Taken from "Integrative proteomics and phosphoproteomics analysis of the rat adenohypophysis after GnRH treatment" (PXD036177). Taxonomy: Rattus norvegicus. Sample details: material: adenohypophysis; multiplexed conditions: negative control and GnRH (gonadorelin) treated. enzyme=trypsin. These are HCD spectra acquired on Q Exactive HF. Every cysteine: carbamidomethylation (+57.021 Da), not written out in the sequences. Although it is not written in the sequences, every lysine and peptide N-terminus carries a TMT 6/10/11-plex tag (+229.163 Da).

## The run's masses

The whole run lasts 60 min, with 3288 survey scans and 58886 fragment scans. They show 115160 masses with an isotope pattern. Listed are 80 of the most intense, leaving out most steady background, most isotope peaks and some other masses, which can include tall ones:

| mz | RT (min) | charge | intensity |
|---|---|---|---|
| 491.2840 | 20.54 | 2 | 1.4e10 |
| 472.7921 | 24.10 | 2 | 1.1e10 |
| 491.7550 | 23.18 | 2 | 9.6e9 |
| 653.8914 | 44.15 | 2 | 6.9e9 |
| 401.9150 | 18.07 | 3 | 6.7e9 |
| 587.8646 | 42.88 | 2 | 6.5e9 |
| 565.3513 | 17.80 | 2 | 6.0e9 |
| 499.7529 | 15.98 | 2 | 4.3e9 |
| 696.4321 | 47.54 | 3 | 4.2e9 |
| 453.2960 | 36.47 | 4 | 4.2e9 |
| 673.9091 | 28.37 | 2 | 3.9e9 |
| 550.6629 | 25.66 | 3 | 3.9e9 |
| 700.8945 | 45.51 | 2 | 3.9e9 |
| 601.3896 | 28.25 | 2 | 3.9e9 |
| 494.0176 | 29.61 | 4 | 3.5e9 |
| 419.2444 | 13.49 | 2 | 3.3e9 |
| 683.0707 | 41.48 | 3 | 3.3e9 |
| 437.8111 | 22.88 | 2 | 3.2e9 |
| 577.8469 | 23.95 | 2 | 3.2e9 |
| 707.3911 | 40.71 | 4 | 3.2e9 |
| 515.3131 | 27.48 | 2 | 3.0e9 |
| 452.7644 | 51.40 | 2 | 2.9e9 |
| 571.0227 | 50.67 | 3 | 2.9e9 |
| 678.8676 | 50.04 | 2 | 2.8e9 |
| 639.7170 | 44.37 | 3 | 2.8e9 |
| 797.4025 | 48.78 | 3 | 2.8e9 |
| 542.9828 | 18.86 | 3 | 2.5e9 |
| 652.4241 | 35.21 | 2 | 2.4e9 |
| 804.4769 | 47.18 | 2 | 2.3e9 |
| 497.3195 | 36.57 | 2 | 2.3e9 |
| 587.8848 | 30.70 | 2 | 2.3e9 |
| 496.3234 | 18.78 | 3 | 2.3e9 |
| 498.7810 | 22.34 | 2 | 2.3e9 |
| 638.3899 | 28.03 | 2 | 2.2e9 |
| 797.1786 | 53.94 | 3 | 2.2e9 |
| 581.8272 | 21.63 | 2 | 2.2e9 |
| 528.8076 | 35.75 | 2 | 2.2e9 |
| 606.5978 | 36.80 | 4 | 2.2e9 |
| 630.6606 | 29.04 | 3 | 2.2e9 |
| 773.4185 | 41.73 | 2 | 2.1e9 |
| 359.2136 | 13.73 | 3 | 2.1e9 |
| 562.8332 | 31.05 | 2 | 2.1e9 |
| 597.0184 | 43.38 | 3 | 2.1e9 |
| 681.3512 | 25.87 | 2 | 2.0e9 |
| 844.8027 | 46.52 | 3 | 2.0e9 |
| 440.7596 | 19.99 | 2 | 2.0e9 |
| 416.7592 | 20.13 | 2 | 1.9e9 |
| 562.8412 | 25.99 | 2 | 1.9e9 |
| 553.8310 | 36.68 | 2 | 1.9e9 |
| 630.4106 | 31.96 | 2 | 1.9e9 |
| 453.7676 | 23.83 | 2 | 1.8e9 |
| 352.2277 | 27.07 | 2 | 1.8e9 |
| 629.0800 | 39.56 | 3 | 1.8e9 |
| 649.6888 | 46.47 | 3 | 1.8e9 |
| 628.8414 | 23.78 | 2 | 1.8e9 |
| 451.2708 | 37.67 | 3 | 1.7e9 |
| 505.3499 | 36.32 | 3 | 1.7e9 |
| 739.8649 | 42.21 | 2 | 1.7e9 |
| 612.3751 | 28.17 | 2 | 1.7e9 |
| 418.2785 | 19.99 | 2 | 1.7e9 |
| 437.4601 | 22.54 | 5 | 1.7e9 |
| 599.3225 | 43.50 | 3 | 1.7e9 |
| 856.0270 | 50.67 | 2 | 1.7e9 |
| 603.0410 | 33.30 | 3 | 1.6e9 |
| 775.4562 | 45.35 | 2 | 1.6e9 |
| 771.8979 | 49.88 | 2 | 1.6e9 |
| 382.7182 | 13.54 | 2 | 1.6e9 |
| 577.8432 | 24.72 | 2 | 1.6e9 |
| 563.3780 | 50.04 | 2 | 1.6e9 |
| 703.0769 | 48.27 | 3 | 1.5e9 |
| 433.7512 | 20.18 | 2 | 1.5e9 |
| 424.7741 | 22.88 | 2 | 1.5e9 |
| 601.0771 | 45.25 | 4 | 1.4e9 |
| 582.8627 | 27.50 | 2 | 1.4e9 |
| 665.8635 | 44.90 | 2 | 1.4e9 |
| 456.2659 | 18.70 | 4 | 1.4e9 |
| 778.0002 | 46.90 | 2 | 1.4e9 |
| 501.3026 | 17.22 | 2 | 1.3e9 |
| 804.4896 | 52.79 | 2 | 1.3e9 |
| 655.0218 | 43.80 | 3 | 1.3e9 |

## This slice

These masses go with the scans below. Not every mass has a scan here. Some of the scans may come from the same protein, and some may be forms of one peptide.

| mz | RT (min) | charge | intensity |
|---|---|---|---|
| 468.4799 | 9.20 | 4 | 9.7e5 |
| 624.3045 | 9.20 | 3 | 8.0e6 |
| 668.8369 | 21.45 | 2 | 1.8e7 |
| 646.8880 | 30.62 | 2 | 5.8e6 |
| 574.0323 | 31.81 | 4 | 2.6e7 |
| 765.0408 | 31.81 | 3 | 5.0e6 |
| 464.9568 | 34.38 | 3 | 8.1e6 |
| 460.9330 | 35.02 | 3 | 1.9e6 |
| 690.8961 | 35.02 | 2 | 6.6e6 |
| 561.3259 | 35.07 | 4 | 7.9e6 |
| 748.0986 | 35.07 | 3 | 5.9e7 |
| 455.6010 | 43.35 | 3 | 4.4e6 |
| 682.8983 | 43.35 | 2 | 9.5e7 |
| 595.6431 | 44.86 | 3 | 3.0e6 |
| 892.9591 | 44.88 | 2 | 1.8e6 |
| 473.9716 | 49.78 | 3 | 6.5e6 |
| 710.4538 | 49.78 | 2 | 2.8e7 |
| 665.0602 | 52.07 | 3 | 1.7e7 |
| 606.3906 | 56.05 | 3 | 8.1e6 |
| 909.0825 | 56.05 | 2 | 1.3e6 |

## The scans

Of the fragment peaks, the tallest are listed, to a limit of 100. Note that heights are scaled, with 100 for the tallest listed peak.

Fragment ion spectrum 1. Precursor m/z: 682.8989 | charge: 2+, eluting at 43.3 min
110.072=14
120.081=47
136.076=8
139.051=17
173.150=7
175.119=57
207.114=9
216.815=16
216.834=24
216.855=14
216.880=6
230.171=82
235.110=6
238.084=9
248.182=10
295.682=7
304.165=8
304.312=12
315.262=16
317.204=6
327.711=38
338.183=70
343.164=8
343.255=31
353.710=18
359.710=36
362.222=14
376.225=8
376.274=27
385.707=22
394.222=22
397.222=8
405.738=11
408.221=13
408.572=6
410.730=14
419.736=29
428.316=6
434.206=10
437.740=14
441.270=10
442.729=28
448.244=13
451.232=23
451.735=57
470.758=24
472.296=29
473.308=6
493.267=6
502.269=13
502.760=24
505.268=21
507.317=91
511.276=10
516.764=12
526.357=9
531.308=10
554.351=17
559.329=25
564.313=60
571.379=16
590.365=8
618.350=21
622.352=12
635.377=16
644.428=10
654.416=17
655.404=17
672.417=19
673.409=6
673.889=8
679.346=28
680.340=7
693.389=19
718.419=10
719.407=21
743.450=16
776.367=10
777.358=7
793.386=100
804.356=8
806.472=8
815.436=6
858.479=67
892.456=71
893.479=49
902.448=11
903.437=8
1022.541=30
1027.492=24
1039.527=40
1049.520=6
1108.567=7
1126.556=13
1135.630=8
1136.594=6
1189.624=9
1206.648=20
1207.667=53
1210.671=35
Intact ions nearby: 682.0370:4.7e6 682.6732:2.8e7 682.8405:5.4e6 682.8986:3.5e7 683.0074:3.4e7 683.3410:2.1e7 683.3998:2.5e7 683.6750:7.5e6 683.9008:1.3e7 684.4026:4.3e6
Sequences that fit:
1. LESIADMK (0.99)
Protein: Vacuolar protein sorting-associated protein 45 (Vps45, O08700)
Peak annotations:
230.171 → cleaved tag
315.262 → a1
338.183 → y4-H2O++
343.255 → b1
376.274 → y1
472.296 → b2
502.760 → y7-H2O++
507.317 → y2
559.329 → b3
622.352 → y3
672.417 → b4
673.889 → prec-H2O++
693.389 → y4
743.450 → b5
806.472 → y5
858.479 → b6
1022.541 → y7

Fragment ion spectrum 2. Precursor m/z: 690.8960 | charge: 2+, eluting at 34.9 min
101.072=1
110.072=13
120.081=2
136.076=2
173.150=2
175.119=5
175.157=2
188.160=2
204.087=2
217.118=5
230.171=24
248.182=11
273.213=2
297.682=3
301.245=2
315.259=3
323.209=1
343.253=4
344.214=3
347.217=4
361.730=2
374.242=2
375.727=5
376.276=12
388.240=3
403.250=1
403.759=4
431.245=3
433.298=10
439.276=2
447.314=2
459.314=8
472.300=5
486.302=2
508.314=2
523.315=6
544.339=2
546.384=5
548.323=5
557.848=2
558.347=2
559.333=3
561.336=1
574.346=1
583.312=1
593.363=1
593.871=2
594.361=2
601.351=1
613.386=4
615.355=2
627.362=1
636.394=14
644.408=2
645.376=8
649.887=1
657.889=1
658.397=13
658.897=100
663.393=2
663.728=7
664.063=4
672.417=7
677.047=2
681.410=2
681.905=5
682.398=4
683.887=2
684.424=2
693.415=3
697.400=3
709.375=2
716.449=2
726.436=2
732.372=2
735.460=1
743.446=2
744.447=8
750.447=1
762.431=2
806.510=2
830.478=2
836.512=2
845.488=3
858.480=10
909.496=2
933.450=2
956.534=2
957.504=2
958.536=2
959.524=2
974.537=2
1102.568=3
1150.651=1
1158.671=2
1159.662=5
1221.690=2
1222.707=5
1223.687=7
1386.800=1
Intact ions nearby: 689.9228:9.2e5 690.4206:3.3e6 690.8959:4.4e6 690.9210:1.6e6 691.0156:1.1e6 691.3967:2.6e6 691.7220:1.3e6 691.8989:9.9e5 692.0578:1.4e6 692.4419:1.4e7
Compared with scan 1, this peptide measures about 15.99 Da heavier. The peaks in common include that scan's b1, b2, b3, b4, b5, b6 and y1. Shifted by that mass: scan 1's y2 to 523.315, y4 to 709.375.
Sequences that fit:
1. LESIADM(+15.99)K (0.90)
Protein: Vacuolar protein sorting-associated protein 45 (Vps45, O08700)
Peak annotations:
230.171 → cleaved tag
315.259 → a1
343.253 → b1
376.276 → y1
459.314 → y2-CH4SO
472.300 → b2
523.315 → y2
559.333 → b3
574.346 → y3-CH4SO
658.897 → prec-CH4SO++
672.417 → b4
709.375 → y4
743.446 → b5
858.480 → b6
909.496 → y6
974.537 → y7-CH4SO
Probably mixed in: NSITVPYK (2+, m/z 690.42): b2 431.245, y3 636.394, b4 645.376, y4 735.460, b5 744.447, y5 836.512

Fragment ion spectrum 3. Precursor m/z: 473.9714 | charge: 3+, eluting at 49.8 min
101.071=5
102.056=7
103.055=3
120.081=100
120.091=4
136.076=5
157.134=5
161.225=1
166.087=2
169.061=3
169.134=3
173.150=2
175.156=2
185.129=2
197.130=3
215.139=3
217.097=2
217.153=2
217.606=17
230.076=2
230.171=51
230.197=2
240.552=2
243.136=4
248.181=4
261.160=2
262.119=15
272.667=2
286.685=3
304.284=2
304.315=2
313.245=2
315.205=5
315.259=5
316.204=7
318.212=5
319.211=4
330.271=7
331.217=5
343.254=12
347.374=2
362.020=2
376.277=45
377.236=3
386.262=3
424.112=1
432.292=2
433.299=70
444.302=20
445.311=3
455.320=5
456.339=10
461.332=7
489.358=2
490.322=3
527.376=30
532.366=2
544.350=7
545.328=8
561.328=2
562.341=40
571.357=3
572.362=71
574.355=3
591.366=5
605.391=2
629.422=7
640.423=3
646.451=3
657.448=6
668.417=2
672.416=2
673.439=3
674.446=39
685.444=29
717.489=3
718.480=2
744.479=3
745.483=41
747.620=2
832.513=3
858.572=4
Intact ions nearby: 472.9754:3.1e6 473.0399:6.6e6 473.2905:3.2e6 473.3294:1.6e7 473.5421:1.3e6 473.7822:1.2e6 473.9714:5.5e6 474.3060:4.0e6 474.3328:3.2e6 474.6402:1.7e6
Sequences that fit:
1. IIAFALEGK (0.99)
Protein: Trans-Golgi network integral membrane protein TGN38 (Ttgn1, P19814)
Peak annotations:
102.056 → Imm-E
120.081 → Imm-F
157.134 → internal-IA-CO
185.129 → internal-IA
215.139 → internal-LE-CO
217.153 → y2++
230.171 → cleaved tag
243.136 → internal-LE
272.667 → y3-H2O++
315.259 → a1
343.254 → b1
376.277 → y1
433.299 → y2
456.339 → b2
527.376 → b3
562.341 → y3
646.451 → a4
674.446 → b4
717.489 → a5
745.483 → b5
858.572 → b6

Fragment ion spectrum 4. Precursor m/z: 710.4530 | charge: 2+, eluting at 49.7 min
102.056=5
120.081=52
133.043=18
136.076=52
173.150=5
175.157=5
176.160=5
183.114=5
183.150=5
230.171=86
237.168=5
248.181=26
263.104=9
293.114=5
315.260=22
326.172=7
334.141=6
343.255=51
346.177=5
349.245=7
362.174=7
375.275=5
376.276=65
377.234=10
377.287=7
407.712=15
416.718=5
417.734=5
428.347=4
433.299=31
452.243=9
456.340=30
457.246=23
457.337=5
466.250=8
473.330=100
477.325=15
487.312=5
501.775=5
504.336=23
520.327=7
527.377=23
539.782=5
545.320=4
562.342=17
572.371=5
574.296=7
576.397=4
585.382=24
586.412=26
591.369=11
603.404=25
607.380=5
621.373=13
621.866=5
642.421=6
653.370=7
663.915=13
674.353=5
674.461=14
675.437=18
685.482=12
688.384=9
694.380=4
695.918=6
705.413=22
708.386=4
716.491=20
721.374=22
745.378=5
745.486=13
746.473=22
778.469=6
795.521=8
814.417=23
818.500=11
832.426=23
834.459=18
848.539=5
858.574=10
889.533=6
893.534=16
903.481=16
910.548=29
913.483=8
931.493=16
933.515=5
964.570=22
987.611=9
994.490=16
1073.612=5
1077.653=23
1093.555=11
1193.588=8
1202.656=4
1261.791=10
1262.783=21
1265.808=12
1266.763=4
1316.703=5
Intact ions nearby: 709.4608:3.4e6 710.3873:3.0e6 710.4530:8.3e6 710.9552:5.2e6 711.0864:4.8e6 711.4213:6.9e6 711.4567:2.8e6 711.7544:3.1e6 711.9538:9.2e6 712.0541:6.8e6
The same neutral mass as scan 3, in a different charge state and at about the same time. Shared peaks include scan 3's b1, b2, b3, b5, b6, y1, y2 and y3.
Sequences that fit:
1. IIAFALEGK (0.99)
Protein: Trans-Golgi network integral membrane protein TGN38 (Ttgn1, P19814)
Peak annotations:
102.056 → Imm-E
120.081 → Imm-F
230.171 → cleaved tag
315.260 → a1
343.255 → b1
376.276 → y1
428.347 → a2
433.299 → y2
456.340 → b2
527.377 → b3
545.320 → y3-NH3
562.342 → y3
745.486 → b5
858.574 → b6
893.534 → y6
964.570 → y7
987.611 → b7
1077.653 → y8
Probably mixed in: LIEPLDYENVIVQK (3+, m/z 711.09): y2 504.336, b3 585.382, y3 603.404, y4 716.491, b5 795.521, b6 910.548, b7 1073.612, b8 1202.656, b9 1316.703

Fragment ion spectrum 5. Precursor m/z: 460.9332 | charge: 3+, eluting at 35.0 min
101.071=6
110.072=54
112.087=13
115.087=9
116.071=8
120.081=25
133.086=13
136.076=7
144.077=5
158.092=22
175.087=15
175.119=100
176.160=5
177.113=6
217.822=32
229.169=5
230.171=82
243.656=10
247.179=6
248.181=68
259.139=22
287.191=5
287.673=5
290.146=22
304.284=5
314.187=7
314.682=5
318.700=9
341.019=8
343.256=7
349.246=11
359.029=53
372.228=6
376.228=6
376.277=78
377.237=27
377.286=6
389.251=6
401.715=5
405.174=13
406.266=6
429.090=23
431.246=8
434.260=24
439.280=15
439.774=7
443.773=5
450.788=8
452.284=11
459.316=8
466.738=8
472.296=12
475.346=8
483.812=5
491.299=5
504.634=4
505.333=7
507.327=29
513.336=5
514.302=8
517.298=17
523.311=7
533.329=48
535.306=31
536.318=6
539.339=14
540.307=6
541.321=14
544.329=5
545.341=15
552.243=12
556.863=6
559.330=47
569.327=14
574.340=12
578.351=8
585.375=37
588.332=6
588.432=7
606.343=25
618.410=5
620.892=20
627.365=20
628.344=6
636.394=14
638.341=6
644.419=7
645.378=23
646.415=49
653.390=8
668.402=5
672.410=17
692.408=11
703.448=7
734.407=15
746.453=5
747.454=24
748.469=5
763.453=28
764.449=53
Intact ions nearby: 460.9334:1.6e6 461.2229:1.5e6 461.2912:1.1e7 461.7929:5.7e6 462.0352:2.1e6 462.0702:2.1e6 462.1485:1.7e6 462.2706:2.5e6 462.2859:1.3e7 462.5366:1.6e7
Same neutral mass as scan 2, at another charge and at about the same time. The peaks in common include scan 2's b1, b2, b3, b4, y1 and y2.
Sequences that fit:
1. LESIADM(+15.99)K (0.90)
Protein: Vacuolar protein sorting-associated protein 45 (Vps45, O08700)
Peak annotations:
230.171 → cleaved tag
343.256 → b1
376.277 → y1
459.316 → y2-CH4SO
472.296 → b2
523.311 → y2
541.321 → b3-H2O
559.330 → b3
574.340 → y3-CH4SO
638.341 → y3
644.419 → a4
645.378 → y4-CH4SO
672.410 → b4

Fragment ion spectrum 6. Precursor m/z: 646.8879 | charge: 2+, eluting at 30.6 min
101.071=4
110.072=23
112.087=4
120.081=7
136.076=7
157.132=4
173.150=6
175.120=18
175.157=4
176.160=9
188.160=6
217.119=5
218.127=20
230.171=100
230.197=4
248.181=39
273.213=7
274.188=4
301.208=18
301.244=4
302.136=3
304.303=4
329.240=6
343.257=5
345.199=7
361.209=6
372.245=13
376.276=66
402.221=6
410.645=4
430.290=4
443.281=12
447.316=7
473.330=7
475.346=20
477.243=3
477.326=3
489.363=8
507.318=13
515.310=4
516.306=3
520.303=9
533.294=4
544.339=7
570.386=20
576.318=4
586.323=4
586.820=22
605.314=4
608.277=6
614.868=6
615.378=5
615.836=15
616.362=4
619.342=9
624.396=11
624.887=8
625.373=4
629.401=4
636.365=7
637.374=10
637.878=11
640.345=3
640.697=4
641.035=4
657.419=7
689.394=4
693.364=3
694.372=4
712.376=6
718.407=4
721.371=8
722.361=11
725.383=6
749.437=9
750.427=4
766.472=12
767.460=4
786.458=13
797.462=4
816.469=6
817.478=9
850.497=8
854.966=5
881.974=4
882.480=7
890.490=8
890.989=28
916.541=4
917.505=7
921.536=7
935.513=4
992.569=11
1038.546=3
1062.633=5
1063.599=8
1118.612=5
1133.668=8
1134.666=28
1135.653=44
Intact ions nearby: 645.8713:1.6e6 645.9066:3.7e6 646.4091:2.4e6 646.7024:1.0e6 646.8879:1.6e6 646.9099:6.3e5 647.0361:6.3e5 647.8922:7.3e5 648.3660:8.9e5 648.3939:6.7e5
Sequences that fit:
1. AAATIEMK (0.99)
Protein: Peptidylprolyl isomerase domain and WD repeat-containing protein 1 (Ppwd1, A6I5F6)
Peak annotations:
230.171 → cleaved tag
273.213 → a1
301.208 → b1
372.245 → b2
376.276 → y1
443.281 → b3
507.318 → y2
544.339 → b4
619.342 → y3-NH3
636.365 → y3
637.878 → prec-H2O++
657.419 → b5
749.437 → y4
786.458 → b6
850.497 → y5
917.505 → b7
921.536 → y6
992.569 → y7

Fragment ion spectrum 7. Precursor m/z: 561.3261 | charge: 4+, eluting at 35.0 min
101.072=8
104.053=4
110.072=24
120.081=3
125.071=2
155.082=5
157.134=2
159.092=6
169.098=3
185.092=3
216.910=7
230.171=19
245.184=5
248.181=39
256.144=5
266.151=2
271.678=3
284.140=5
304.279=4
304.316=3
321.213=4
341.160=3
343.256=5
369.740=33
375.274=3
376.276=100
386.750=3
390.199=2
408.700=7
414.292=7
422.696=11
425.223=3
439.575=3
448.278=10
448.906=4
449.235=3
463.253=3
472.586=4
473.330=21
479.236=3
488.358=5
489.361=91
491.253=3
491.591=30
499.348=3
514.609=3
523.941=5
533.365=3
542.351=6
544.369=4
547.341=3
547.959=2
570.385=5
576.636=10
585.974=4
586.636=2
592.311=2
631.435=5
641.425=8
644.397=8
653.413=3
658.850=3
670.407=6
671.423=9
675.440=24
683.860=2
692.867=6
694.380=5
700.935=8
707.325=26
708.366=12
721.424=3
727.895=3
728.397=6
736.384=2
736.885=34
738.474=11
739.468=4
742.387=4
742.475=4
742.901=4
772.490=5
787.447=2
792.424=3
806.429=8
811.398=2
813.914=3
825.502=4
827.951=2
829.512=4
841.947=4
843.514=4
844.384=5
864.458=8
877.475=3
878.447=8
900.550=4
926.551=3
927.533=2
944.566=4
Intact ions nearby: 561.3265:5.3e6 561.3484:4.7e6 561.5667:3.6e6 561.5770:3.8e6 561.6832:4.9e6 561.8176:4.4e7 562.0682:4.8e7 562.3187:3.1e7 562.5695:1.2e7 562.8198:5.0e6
Sequences that fit:
1. LAQQMENRPSVQAALK (0.99)
Protein: Chromatin target of PRMT1 protein (Chtop, Q498T2)
Peak annotations:
101.072 → Imm-Q
104.053 → Imm-M
230.171 → cleaved tag
245.184 → y2++
343.256 → b1
376.276 → y1
414.292 → b2
489.361 → y2
542.351 → b3
592.311 → b8-NH3++
631.435 → y4
670.407 → b4
683.860 → b10-H2O++
692.867 → b10++
721.424 → y11++
806.429 → b12++
841.947 → b13++

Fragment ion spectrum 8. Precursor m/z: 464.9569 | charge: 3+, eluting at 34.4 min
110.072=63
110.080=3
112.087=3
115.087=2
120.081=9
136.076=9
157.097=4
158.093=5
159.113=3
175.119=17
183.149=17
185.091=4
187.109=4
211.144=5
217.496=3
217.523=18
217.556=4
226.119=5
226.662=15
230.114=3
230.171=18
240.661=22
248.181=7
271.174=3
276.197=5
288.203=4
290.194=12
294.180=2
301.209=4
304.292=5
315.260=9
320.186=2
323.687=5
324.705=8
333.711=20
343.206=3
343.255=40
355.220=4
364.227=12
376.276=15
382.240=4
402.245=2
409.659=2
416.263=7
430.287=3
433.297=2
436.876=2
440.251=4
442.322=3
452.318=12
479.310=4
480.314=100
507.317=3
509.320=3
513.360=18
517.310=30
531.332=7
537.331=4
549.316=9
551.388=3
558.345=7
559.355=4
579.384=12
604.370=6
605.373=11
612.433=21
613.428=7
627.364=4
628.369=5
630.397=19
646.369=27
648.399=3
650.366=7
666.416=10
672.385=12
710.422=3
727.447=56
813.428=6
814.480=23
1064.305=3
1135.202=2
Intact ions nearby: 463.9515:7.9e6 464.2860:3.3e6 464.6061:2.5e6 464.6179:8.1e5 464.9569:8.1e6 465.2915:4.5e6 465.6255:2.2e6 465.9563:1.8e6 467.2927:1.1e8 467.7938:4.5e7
Sequences that fit:
1. LHVSPLTQIR (0.99)
Protein: Peptidylprolyl isomerase domain and WD repeat-containing protein 1 (Ppwd1, A6I5F6)
Peak annotations:
110.072 → Imm-H
112.087 → Imm-R-NH3
157.097 → internal-SP-CO
158.093 → y1-NH3
159.113 → internal-VS-CO
175.119 → y1
183.149 → internal-PL-CO
185.091 → internal-SP
187.109 → internal-VS
211.144 → internal-PL
230.114 → internal-TQ
230.171 → cleaved tag
240.661 → b2++
271.174 → y2-NH3
288.203 → y2
290.194 → b3++
315.260 → a1
324.705 → b4-H2O++
333.711 → b4++
343.255 → b1
355.220 → y6-H2O++
364.227 → y6++
382.240 → b5++
416.263 → y3
440.251 → internal-PLTQ
452.318 → a2
480.314 → b2
517.310 → y4
551.388 → a3
579.384 → b3
630.397 → y5
648.399 → b4-H2O
666.416 → b4
710.422 → y6-NH3
727.447 → y6
814.480 → y7

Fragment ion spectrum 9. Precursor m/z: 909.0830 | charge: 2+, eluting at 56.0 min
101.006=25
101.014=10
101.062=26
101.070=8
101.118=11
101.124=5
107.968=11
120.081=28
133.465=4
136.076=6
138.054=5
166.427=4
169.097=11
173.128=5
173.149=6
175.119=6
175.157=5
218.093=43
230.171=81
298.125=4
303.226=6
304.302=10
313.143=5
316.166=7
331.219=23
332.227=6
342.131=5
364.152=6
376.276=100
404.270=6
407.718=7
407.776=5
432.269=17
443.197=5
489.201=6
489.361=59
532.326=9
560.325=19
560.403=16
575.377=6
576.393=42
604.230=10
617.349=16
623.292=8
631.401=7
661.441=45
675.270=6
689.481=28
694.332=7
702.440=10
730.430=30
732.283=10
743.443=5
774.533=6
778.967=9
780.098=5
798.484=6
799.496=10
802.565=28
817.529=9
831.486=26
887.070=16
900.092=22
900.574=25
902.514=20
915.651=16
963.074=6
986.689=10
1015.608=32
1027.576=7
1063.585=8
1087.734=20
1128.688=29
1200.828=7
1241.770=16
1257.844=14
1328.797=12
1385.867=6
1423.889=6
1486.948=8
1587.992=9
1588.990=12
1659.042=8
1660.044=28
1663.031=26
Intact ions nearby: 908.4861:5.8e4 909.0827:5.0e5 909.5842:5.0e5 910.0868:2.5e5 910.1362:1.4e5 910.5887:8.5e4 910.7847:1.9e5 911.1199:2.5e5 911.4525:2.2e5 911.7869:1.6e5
Sequences that fit:
1. TTQGLTALLLSLK (0.99)
Protein: Vacuolar protein sorting-associated protein 45 (Vps45, O08700)
Peak annotations:
101.070 → Imm-Q
230.171 → cleaved tag
303.226 → a1
331.219 → b1
376.276 → y1
404.270 → a2
432.269 → b2
489.361 → y2
532.326 → a3
560.325 → b3
576.393 → y3
617.349 → b4
689.481 → y4
702.440 → a5
730.430 → b5
802.565 → y5
831.486 → b6
900.574 → prec-NH3++
902.514 → b7
915.651 → y6
986.689 → y7
1015.608 → b8
1087.734 → y8
1128.688 → b9
1200.828 → y9
1241.770 → b10
1257.844 → y10
1328.797 → b11
1423.889 → b12-H2O
1486.948 → y12

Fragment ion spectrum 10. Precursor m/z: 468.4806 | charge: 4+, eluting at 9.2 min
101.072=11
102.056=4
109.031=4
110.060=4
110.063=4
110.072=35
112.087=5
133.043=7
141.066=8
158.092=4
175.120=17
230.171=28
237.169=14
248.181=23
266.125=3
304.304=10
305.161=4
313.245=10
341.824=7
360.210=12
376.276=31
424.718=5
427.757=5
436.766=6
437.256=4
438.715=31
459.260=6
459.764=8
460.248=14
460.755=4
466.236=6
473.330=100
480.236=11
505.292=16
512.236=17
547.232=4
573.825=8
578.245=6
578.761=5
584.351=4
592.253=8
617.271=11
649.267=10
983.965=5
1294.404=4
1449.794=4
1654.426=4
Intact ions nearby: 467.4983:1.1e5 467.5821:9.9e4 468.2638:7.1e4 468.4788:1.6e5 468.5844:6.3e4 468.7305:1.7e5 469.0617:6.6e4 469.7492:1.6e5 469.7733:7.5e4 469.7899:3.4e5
Sequences that fit:
1. RSECNM(+15.99)CNTPK (0.99)
Protein: Zinc finger Ran-binding domain-containing protein 2 (Zranb2, O35986)
Peak annotations:
102.056 → Imm-E
112.087 → Imm-R-NH3
133.043 → Imm-C(cam)
230.171 → cleaved tag
237.169 → y2++
376.276 → y1
438.715 → b5++
473.330 → y2
512.236 → b6++
592.253 → b7++
649.267 → b8++

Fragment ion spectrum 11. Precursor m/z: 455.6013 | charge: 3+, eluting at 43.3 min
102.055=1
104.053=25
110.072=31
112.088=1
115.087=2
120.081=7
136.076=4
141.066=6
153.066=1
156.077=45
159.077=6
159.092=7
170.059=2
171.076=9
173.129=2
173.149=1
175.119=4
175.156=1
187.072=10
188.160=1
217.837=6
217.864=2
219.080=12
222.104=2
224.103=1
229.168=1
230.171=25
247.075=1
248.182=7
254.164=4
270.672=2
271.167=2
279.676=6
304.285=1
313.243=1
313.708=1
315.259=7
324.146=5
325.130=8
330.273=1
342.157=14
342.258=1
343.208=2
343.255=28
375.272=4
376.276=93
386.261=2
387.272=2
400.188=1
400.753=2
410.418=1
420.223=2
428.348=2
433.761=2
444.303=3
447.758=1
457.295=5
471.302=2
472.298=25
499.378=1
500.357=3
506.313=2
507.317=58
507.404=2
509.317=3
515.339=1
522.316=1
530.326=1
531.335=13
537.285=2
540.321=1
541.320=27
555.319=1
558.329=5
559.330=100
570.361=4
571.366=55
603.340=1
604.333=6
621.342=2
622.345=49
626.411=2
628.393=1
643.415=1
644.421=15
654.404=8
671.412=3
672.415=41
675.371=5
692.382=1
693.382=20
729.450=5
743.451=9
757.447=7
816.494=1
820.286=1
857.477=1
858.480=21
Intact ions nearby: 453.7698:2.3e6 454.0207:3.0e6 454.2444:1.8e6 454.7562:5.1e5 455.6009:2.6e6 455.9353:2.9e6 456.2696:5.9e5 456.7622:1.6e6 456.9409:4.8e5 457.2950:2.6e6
Same neutral mass as scan 1, at another charge and at about the same time. Shared peaks include that scan's b3, b4, b5, b6, y1, y2, y3 and y4.
Sequences that fit:
1. LESIADMK (0.99)
Protein: Vacuolar protein sorting-associated protein 45 (Vps45, O08700)
Peak annotations:
102.055 → Imm-E
104.053 → Imm-M
159.077 → internal-AD-CO
187.072 → internal-AD
219.080 → internal-DM-CO
230.171 → cleaved tag
247.075 → internal-DM
254.164 → y2++
315.259 → a1
343.255 → b1
376.276 → y1
444.303 → a2
472.298 → b2
507.317 → y2
531.335 → a3
541.320 → b3-H2O
559.330 → b3
604.333 → y3-H2O
622.345 → y3
644.421 → a4
654.404 → b4-H2O
672.415 → b4
675.371 → y4-H2O
693.382 → y4
743.451 → b5
858.480 → b6

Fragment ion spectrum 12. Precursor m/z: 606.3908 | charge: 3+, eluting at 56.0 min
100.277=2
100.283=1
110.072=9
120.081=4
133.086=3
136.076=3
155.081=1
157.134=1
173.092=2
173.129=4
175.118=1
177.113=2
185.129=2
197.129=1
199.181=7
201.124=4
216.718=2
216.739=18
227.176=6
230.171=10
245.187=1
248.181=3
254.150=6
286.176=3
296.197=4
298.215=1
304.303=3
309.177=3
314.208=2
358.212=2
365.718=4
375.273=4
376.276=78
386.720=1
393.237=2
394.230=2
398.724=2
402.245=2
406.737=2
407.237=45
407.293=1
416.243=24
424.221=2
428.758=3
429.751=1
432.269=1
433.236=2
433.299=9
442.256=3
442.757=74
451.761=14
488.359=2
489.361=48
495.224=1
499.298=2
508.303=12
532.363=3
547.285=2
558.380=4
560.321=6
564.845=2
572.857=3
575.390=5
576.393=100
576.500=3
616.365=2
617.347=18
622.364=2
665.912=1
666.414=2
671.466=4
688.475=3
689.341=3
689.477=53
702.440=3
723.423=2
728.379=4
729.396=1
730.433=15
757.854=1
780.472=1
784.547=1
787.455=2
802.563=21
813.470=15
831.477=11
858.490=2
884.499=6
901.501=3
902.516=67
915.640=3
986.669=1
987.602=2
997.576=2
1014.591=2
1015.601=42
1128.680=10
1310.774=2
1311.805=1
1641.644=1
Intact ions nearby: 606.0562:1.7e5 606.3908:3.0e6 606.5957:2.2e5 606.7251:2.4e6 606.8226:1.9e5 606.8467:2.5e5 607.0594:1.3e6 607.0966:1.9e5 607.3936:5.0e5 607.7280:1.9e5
The same neutral mass as scan 9, in a different charge state and at about the same time. The peaks in common include that scan's b9, y1, y2, y3, y4, y5, y6 and y7.
Sequences that fit:
1. TTQGLTALLLSLK (0.99)
Protein: Vacuolar protein sorting-associated protein 45 (Vps45, O08700)
Peak annotations:
155.081 → internal-TA-H2O
157.134 → internal-AL-CO
173.092 → internal-TA
173.129 → internal-LS-CO
185.129 → internal-AL
199.181 → internal-LL-CO
201.124 → internal-LS
227.176 → internal-LL
230.171 → cleaved tag
245.187 → y2++
286.176 → internal-LTA
296.197 → internal-LLS-H2O
298.215 → internal-ALL
314.208 → internal-LLS
376.276 → y1
432.269 → b2
489.361 → y2
558.380 → y3-H2O
560.321 → b3
576.393 → y3
617.347 → b4
671.466 → y4-H2O
689.477 → y4
702.440 → a5
730.433 → b5
784.547 → y5-H2O
802.563 → y5
813.470 → b6-H2O
831.477 → b6
884.499 → b7-H2O
902.516 → b7
915.640 → y6
986.669 → y7
987.602 → a8
997.576 → b8-H2O
1015.601 → b8
1128.680 → b9
1310.774 → b11-H2O

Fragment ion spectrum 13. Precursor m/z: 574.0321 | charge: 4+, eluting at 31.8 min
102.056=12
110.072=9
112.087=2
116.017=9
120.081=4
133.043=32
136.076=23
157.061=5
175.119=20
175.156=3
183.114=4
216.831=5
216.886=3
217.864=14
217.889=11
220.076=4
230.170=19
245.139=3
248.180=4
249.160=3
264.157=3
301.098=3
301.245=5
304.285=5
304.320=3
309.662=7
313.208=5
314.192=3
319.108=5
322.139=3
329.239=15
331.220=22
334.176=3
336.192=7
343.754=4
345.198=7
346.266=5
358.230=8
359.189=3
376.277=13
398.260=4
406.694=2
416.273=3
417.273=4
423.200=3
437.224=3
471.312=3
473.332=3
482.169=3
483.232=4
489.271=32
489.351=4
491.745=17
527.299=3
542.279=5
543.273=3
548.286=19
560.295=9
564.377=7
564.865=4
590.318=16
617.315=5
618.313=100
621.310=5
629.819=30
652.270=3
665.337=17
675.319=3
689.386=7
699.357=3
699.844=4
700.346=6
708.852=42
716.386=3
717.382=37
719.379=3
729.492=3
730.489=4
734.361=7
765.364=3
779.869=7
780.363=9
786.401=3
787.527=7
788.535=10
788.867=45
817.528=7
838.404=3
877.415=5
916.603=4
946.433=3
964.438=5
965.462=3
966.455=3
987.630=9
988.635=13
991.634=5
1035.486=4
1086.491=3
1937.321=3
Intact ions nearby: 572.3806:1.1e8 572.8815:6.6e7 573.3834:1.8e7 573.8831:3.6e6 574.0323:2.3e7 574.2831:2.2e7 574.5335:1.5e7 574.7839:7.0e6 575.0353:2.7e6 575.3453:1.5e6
Sequences that fit:
1. VCEVCSAYLGLHDNDRR (0.99)
Protein: RNA-binding protein Luc7-like (Luc7l2, B2RYP6)
Peak annotations:
102.056 → Imm-E
110.072 → Imm-H
112.087 → Imm-R-NH3
133.043 → Imm-C(cam)
136.076 → Imm-Y
175.119 → y1
230.170 → cleaved tag
301.098 → internal-CSA-H2O
301.245 → a1
313.208 → y2-H2O
314.192 → y2-NH3
319.108 → internal-CSA
322.139 → internal-SAY
329.239 → b1
331.220 → y2
334.176 → internal-YLG
406.694 → y6++
423.200 → internal-GLHD
482.169 → internal-CSAY
483.232 → y8-NH3++
489.271 → b2
491.745 → y8++
542.279 → y4-H2O
548.286 → y9++
560.295 → y4
590.318 → a3
618.313 → b3
621.310 → y10-NH3++
629.819 → y10++
665.337 → y11++
675.319 → y5
689.386 → a4
699.844 → y12-H2O++
700.346 → y12-NH3++
708.852 → y12++
717.382 → b4
779.869 → y13-H2O++
780.363 → y13-NH3++
788.867 → y13++
838.404 → y14++
877.415 → b5
946.433 → b6-H2O
964.438 → b6
965.462 → y8-NH3
1035.486 → b7

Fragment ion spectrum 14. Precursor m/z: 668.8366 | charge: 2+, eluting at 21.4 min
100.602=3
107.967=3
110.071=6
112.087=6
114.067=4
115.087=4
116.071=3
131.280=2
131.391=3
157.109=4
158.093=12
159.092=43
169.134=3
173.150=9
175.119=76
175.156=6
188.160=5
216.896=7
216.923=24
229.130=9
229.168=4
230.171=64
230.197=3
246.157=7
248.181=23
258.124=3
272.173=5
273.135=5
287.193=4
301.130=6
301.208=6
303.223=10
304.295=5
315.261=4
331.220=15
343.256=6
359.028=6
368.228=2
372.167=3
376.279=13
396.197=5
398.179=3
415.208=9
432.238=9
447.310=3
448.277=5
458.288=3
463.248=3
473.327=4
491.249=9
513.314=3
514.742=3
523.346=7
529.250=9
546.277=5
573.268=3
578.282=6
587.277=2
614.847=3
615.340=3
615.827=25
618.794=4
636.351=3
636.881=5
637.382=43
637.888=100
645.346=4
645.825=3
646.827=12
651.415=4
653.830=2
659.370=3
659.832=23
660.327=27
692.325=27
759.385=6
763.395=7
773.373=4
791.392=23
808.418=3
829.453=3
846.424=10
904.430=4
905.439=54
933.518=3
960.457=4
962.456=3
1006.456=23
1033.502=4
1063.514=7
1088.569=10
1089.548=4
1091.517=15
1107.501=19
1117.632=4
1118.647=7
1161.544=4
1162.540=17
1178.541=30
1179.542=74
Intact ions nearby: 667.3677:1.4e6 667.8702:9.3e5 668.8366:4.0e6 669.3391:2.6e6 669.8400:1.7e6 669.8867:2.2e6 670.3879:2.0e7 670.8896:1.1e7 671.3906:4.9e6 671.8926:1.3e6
Sequences that fit:
1. TCSNVNWAR (0.99)
Protein: Zinc finger Ran-binding domain-containing protein 2 (Zranb2, O35986)
Peak annotations:
112.087 → Imm-R-NH3
157.109 → y1-H2O
158.093 → y1-NH3
159.092 → Imm-W
175.119 → y1
229.130 → y2-NH3
230.171 → cleaved tag
246.157 → y2
303.223 → a1
331.220 → b1
372.167 → internal-NWA
415.208 → y3-NH3
432.238 → y3
463.248 → a2
491.249 → b2
529.250 → y4-NH3
546.277 → y4
578.282 → b3
645.346 → y5
659.832 → prec-H2O++
660.327 → prec-NH3++
692.325 → b4
759.385 → y6
763.395 → a5
773.373 → b5-H2O
791.392 → b5
846.424 → y7
905.439 → b6
1006.456 → y8
1091.517 → b7
1162.540 → b8

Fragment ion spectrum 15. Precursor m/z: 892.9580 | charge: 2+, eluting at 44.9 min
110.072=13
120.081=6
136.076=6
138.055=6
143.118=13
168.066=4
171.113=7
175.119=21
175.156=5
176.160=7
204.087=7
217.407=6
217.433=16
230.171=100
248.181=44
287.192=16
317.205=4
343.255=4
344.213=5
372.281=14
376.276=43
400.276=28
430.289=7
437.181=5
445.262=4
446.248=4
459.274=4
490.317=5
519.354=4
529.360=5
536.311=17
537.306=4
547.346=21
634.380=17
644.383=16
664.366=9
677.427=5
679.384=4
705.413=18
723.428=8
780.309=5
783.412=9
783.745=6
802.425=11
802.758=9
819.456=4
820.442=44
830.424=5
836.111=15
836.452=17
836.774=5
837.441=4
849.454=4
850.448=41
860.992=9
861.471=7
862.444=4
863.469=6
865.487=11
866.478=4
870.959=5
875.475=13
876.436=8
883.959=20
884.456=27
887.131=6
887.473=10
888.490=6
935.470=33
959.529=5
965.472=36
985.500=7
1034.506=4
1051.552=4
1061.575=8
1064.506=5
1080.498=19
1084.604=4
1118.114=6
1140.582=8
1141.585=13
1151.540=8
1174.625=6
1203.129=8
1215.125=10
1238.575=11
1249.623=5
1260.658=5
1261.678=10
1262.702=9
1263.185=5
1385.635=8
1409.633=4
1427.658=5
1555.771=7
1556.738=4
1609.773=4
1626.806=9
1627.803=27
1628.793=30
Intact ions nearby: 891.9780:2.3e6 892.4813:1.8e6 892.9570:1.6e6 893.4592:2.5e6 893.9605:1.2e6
Sequences that fit:
1. GLFSAN(+0.98)DWQCK (0.99)
Protein: Zinc finger Ran-binding domain-containing protein 2 (Zranb2, O35986)
Peak annotations:
120.081 → Imm-F
230.171 → cleaved tag
287.192 → b1
372.281 → a2
376.276 → y1
400.276 → b2
519.354 → a3
536.311 → y2
547.346 → b3
634.380 → b4
664.366 → y3
705.413 → b5
802.425 → b6-H2O
820.442 → b6
850.448 → y4
883.959 → prec-H2O++
884.456 → prec-NH3++
935.470 → b7
965.472 → y5
1080.498 → y6
1151.540 → y7
1238.575 → y8
1249.623 → b9
1385.635 → y9
1409.633 → b10

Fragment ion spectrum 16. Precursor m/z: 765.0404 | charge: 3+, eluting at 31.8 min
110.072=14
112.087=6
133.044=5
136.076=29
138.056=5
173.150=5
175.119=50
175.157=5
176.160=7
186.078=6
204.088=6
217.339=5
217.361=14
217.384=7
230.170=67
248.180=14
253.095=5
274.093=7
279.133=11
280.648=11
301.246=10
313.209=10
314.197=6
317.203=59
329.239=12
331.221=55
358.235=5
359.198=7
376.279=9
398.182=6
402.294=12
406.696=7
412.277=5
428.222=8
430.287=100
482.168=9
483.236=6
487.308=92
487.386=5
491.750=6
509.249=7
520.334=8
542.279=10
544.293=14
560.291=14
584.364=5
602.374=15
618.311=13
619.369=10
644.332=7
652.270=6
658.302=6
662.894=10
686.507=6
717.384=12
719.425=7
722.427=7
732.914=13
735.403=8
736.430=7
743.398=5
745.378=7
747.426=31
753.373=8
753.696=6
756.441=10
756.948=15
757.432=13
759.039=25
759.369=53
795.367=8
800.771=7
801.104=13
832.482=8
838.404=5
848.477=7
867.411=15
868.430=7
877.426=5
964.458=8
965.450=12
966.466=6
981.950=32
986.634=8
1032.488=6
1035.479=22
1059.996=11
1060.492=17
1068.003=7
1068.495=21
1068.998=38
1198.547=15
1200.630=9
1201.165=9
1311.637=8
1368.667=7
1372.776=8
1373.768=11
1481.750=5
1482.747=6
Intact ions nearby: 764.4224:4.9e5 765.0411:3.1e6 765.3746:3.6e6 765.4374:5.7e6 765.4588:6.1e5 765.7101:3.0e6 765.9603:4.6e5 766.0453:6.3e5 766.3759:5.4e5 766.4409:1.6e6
Same neutral mass as scan 13, in a different charge state and at about the same time. Recurring here: that scan's b6, b7, y1, y2, y4, y6++, y8++ and y14++.
Sequences that fit:
1. VCEVCSAYLGLHDNDRR (0.99)
Protein: RNA-binding protein Luc7-like (Luc7l2, B2RYP6)
Peak annotations:
110.072 → Imm-H
112.087 → Imm-R-NH3
133.044 → Imm-C(cam)
136.076 → Imm-Y
175.119 → y1
230.170 → cleaved tag
280.648 → y4++
301.246 → a1
313.209 → y2-H2O
314.197 → y2-NH3
329.239 → b1
331.221 → y2
398.182 → y6-NH3++
406.696 → y6++
482.168 → internal-CSAY
483.236 → y8-NH3++
491.750 → y8++
542.279 → y4-H2O
560.291 → y4
618.311 → b3
658.302 → y5-NH3
717.384 → b4
759.039 → prec-H2O+++
759.369 → prec-NH3+++
838.404 → y14++
867.411 → b13++
877.426 → b5
964.458 → b6
965.450 → y8-NH3
981.950 → b15++
1035.479 → b7
1059.996 → b16++
1060.492 → b16++ isotope
1198.547 → b8
1311.637 → b9
1368.667 → b10
1481.750 → b11
1482.747 → b11 isotope

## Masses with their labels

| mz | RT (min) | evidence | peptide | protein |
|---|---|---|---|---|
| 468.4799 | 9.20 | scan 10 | RSECNM(+15.99)CNTPK | Zranb2 |
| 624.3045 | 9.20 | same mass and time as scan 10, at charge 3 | RSECNM(+15.99)CNTPK | Zranb2 |
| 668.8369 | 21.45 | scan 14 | TCSNVNWAR | Zranb2 |
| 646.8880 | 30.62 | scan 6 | AAATIEMK | Ppwd1 |
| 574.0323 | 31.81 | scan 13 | VCEVCSAYLGLHDNDRR | Luc7l2 |
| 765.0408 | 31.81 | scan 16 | VCEVCSAYLGLHDNDRR | Luc7l2 |
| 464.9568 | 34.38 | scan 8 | LHVSPLTQIR | Ppwd1 |
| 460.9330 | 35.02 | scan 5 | LESIADM(+15.99)K | Vps45 |
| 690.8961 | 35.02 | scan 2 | LESIADM(+15.99)K | Vps45 |
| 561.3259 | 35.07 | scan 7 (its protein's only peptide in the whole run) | LAQQMENRPSVQAALK | Chtop (rests on one peptide) |
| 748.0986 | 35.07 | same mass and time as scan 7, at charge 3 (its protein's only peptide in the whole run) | LAQQMENRPSVQAALK | Chtop (rests on one peptide) |
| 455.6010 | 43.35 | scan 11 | LESIADMK | Vps45 |
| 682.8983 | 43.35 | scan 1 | LESIADMK | Vps45 |
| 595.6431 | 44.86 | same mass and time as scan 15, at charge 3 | GLFSAN(+0.98)DWQCK | Zranb2 |
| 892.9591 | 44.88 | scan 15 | GLFSAN(+0.98)DWQCK | Zranb2 |
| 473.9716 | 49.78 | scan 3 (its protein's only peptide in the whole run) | IIAFALEGK | Ttgn1 (rests on one peptide) |
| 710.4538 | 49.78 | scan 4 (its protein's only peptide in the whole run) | IIAFALEGK | Ttgn1 (rests on one peptide) |
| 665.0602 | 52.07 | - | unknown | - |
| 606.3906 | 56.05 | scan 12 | TTQGLTALLLSLK | Vps45 |
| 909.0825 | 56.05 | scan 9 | TTQGLTALLLSLK | Vps45 |

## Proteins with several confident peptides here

- Scans 1, 2, 5, 9, 11 and 12: 2 peptides of Vacuolar protein sorting-associated protein 45 (Vps45, O08700). These scans cover residues 158-170 and 305-312 of its 570 residues.
- Scans 6 and 8: 2 peptides of Peptidylprolyl isomerase domain and WD repeat-containing protein 1 (Ppwd1, A6I5F6). These scans cover residues 221-230 and 415-422 of its 646 residues.
- Scans 10, 14 and 15: 3 peptides of Zinc finger Ran-binding domain-containing protein 2 (Zranb2, O35986). These scans cover residues 62-92 of its 330 residues.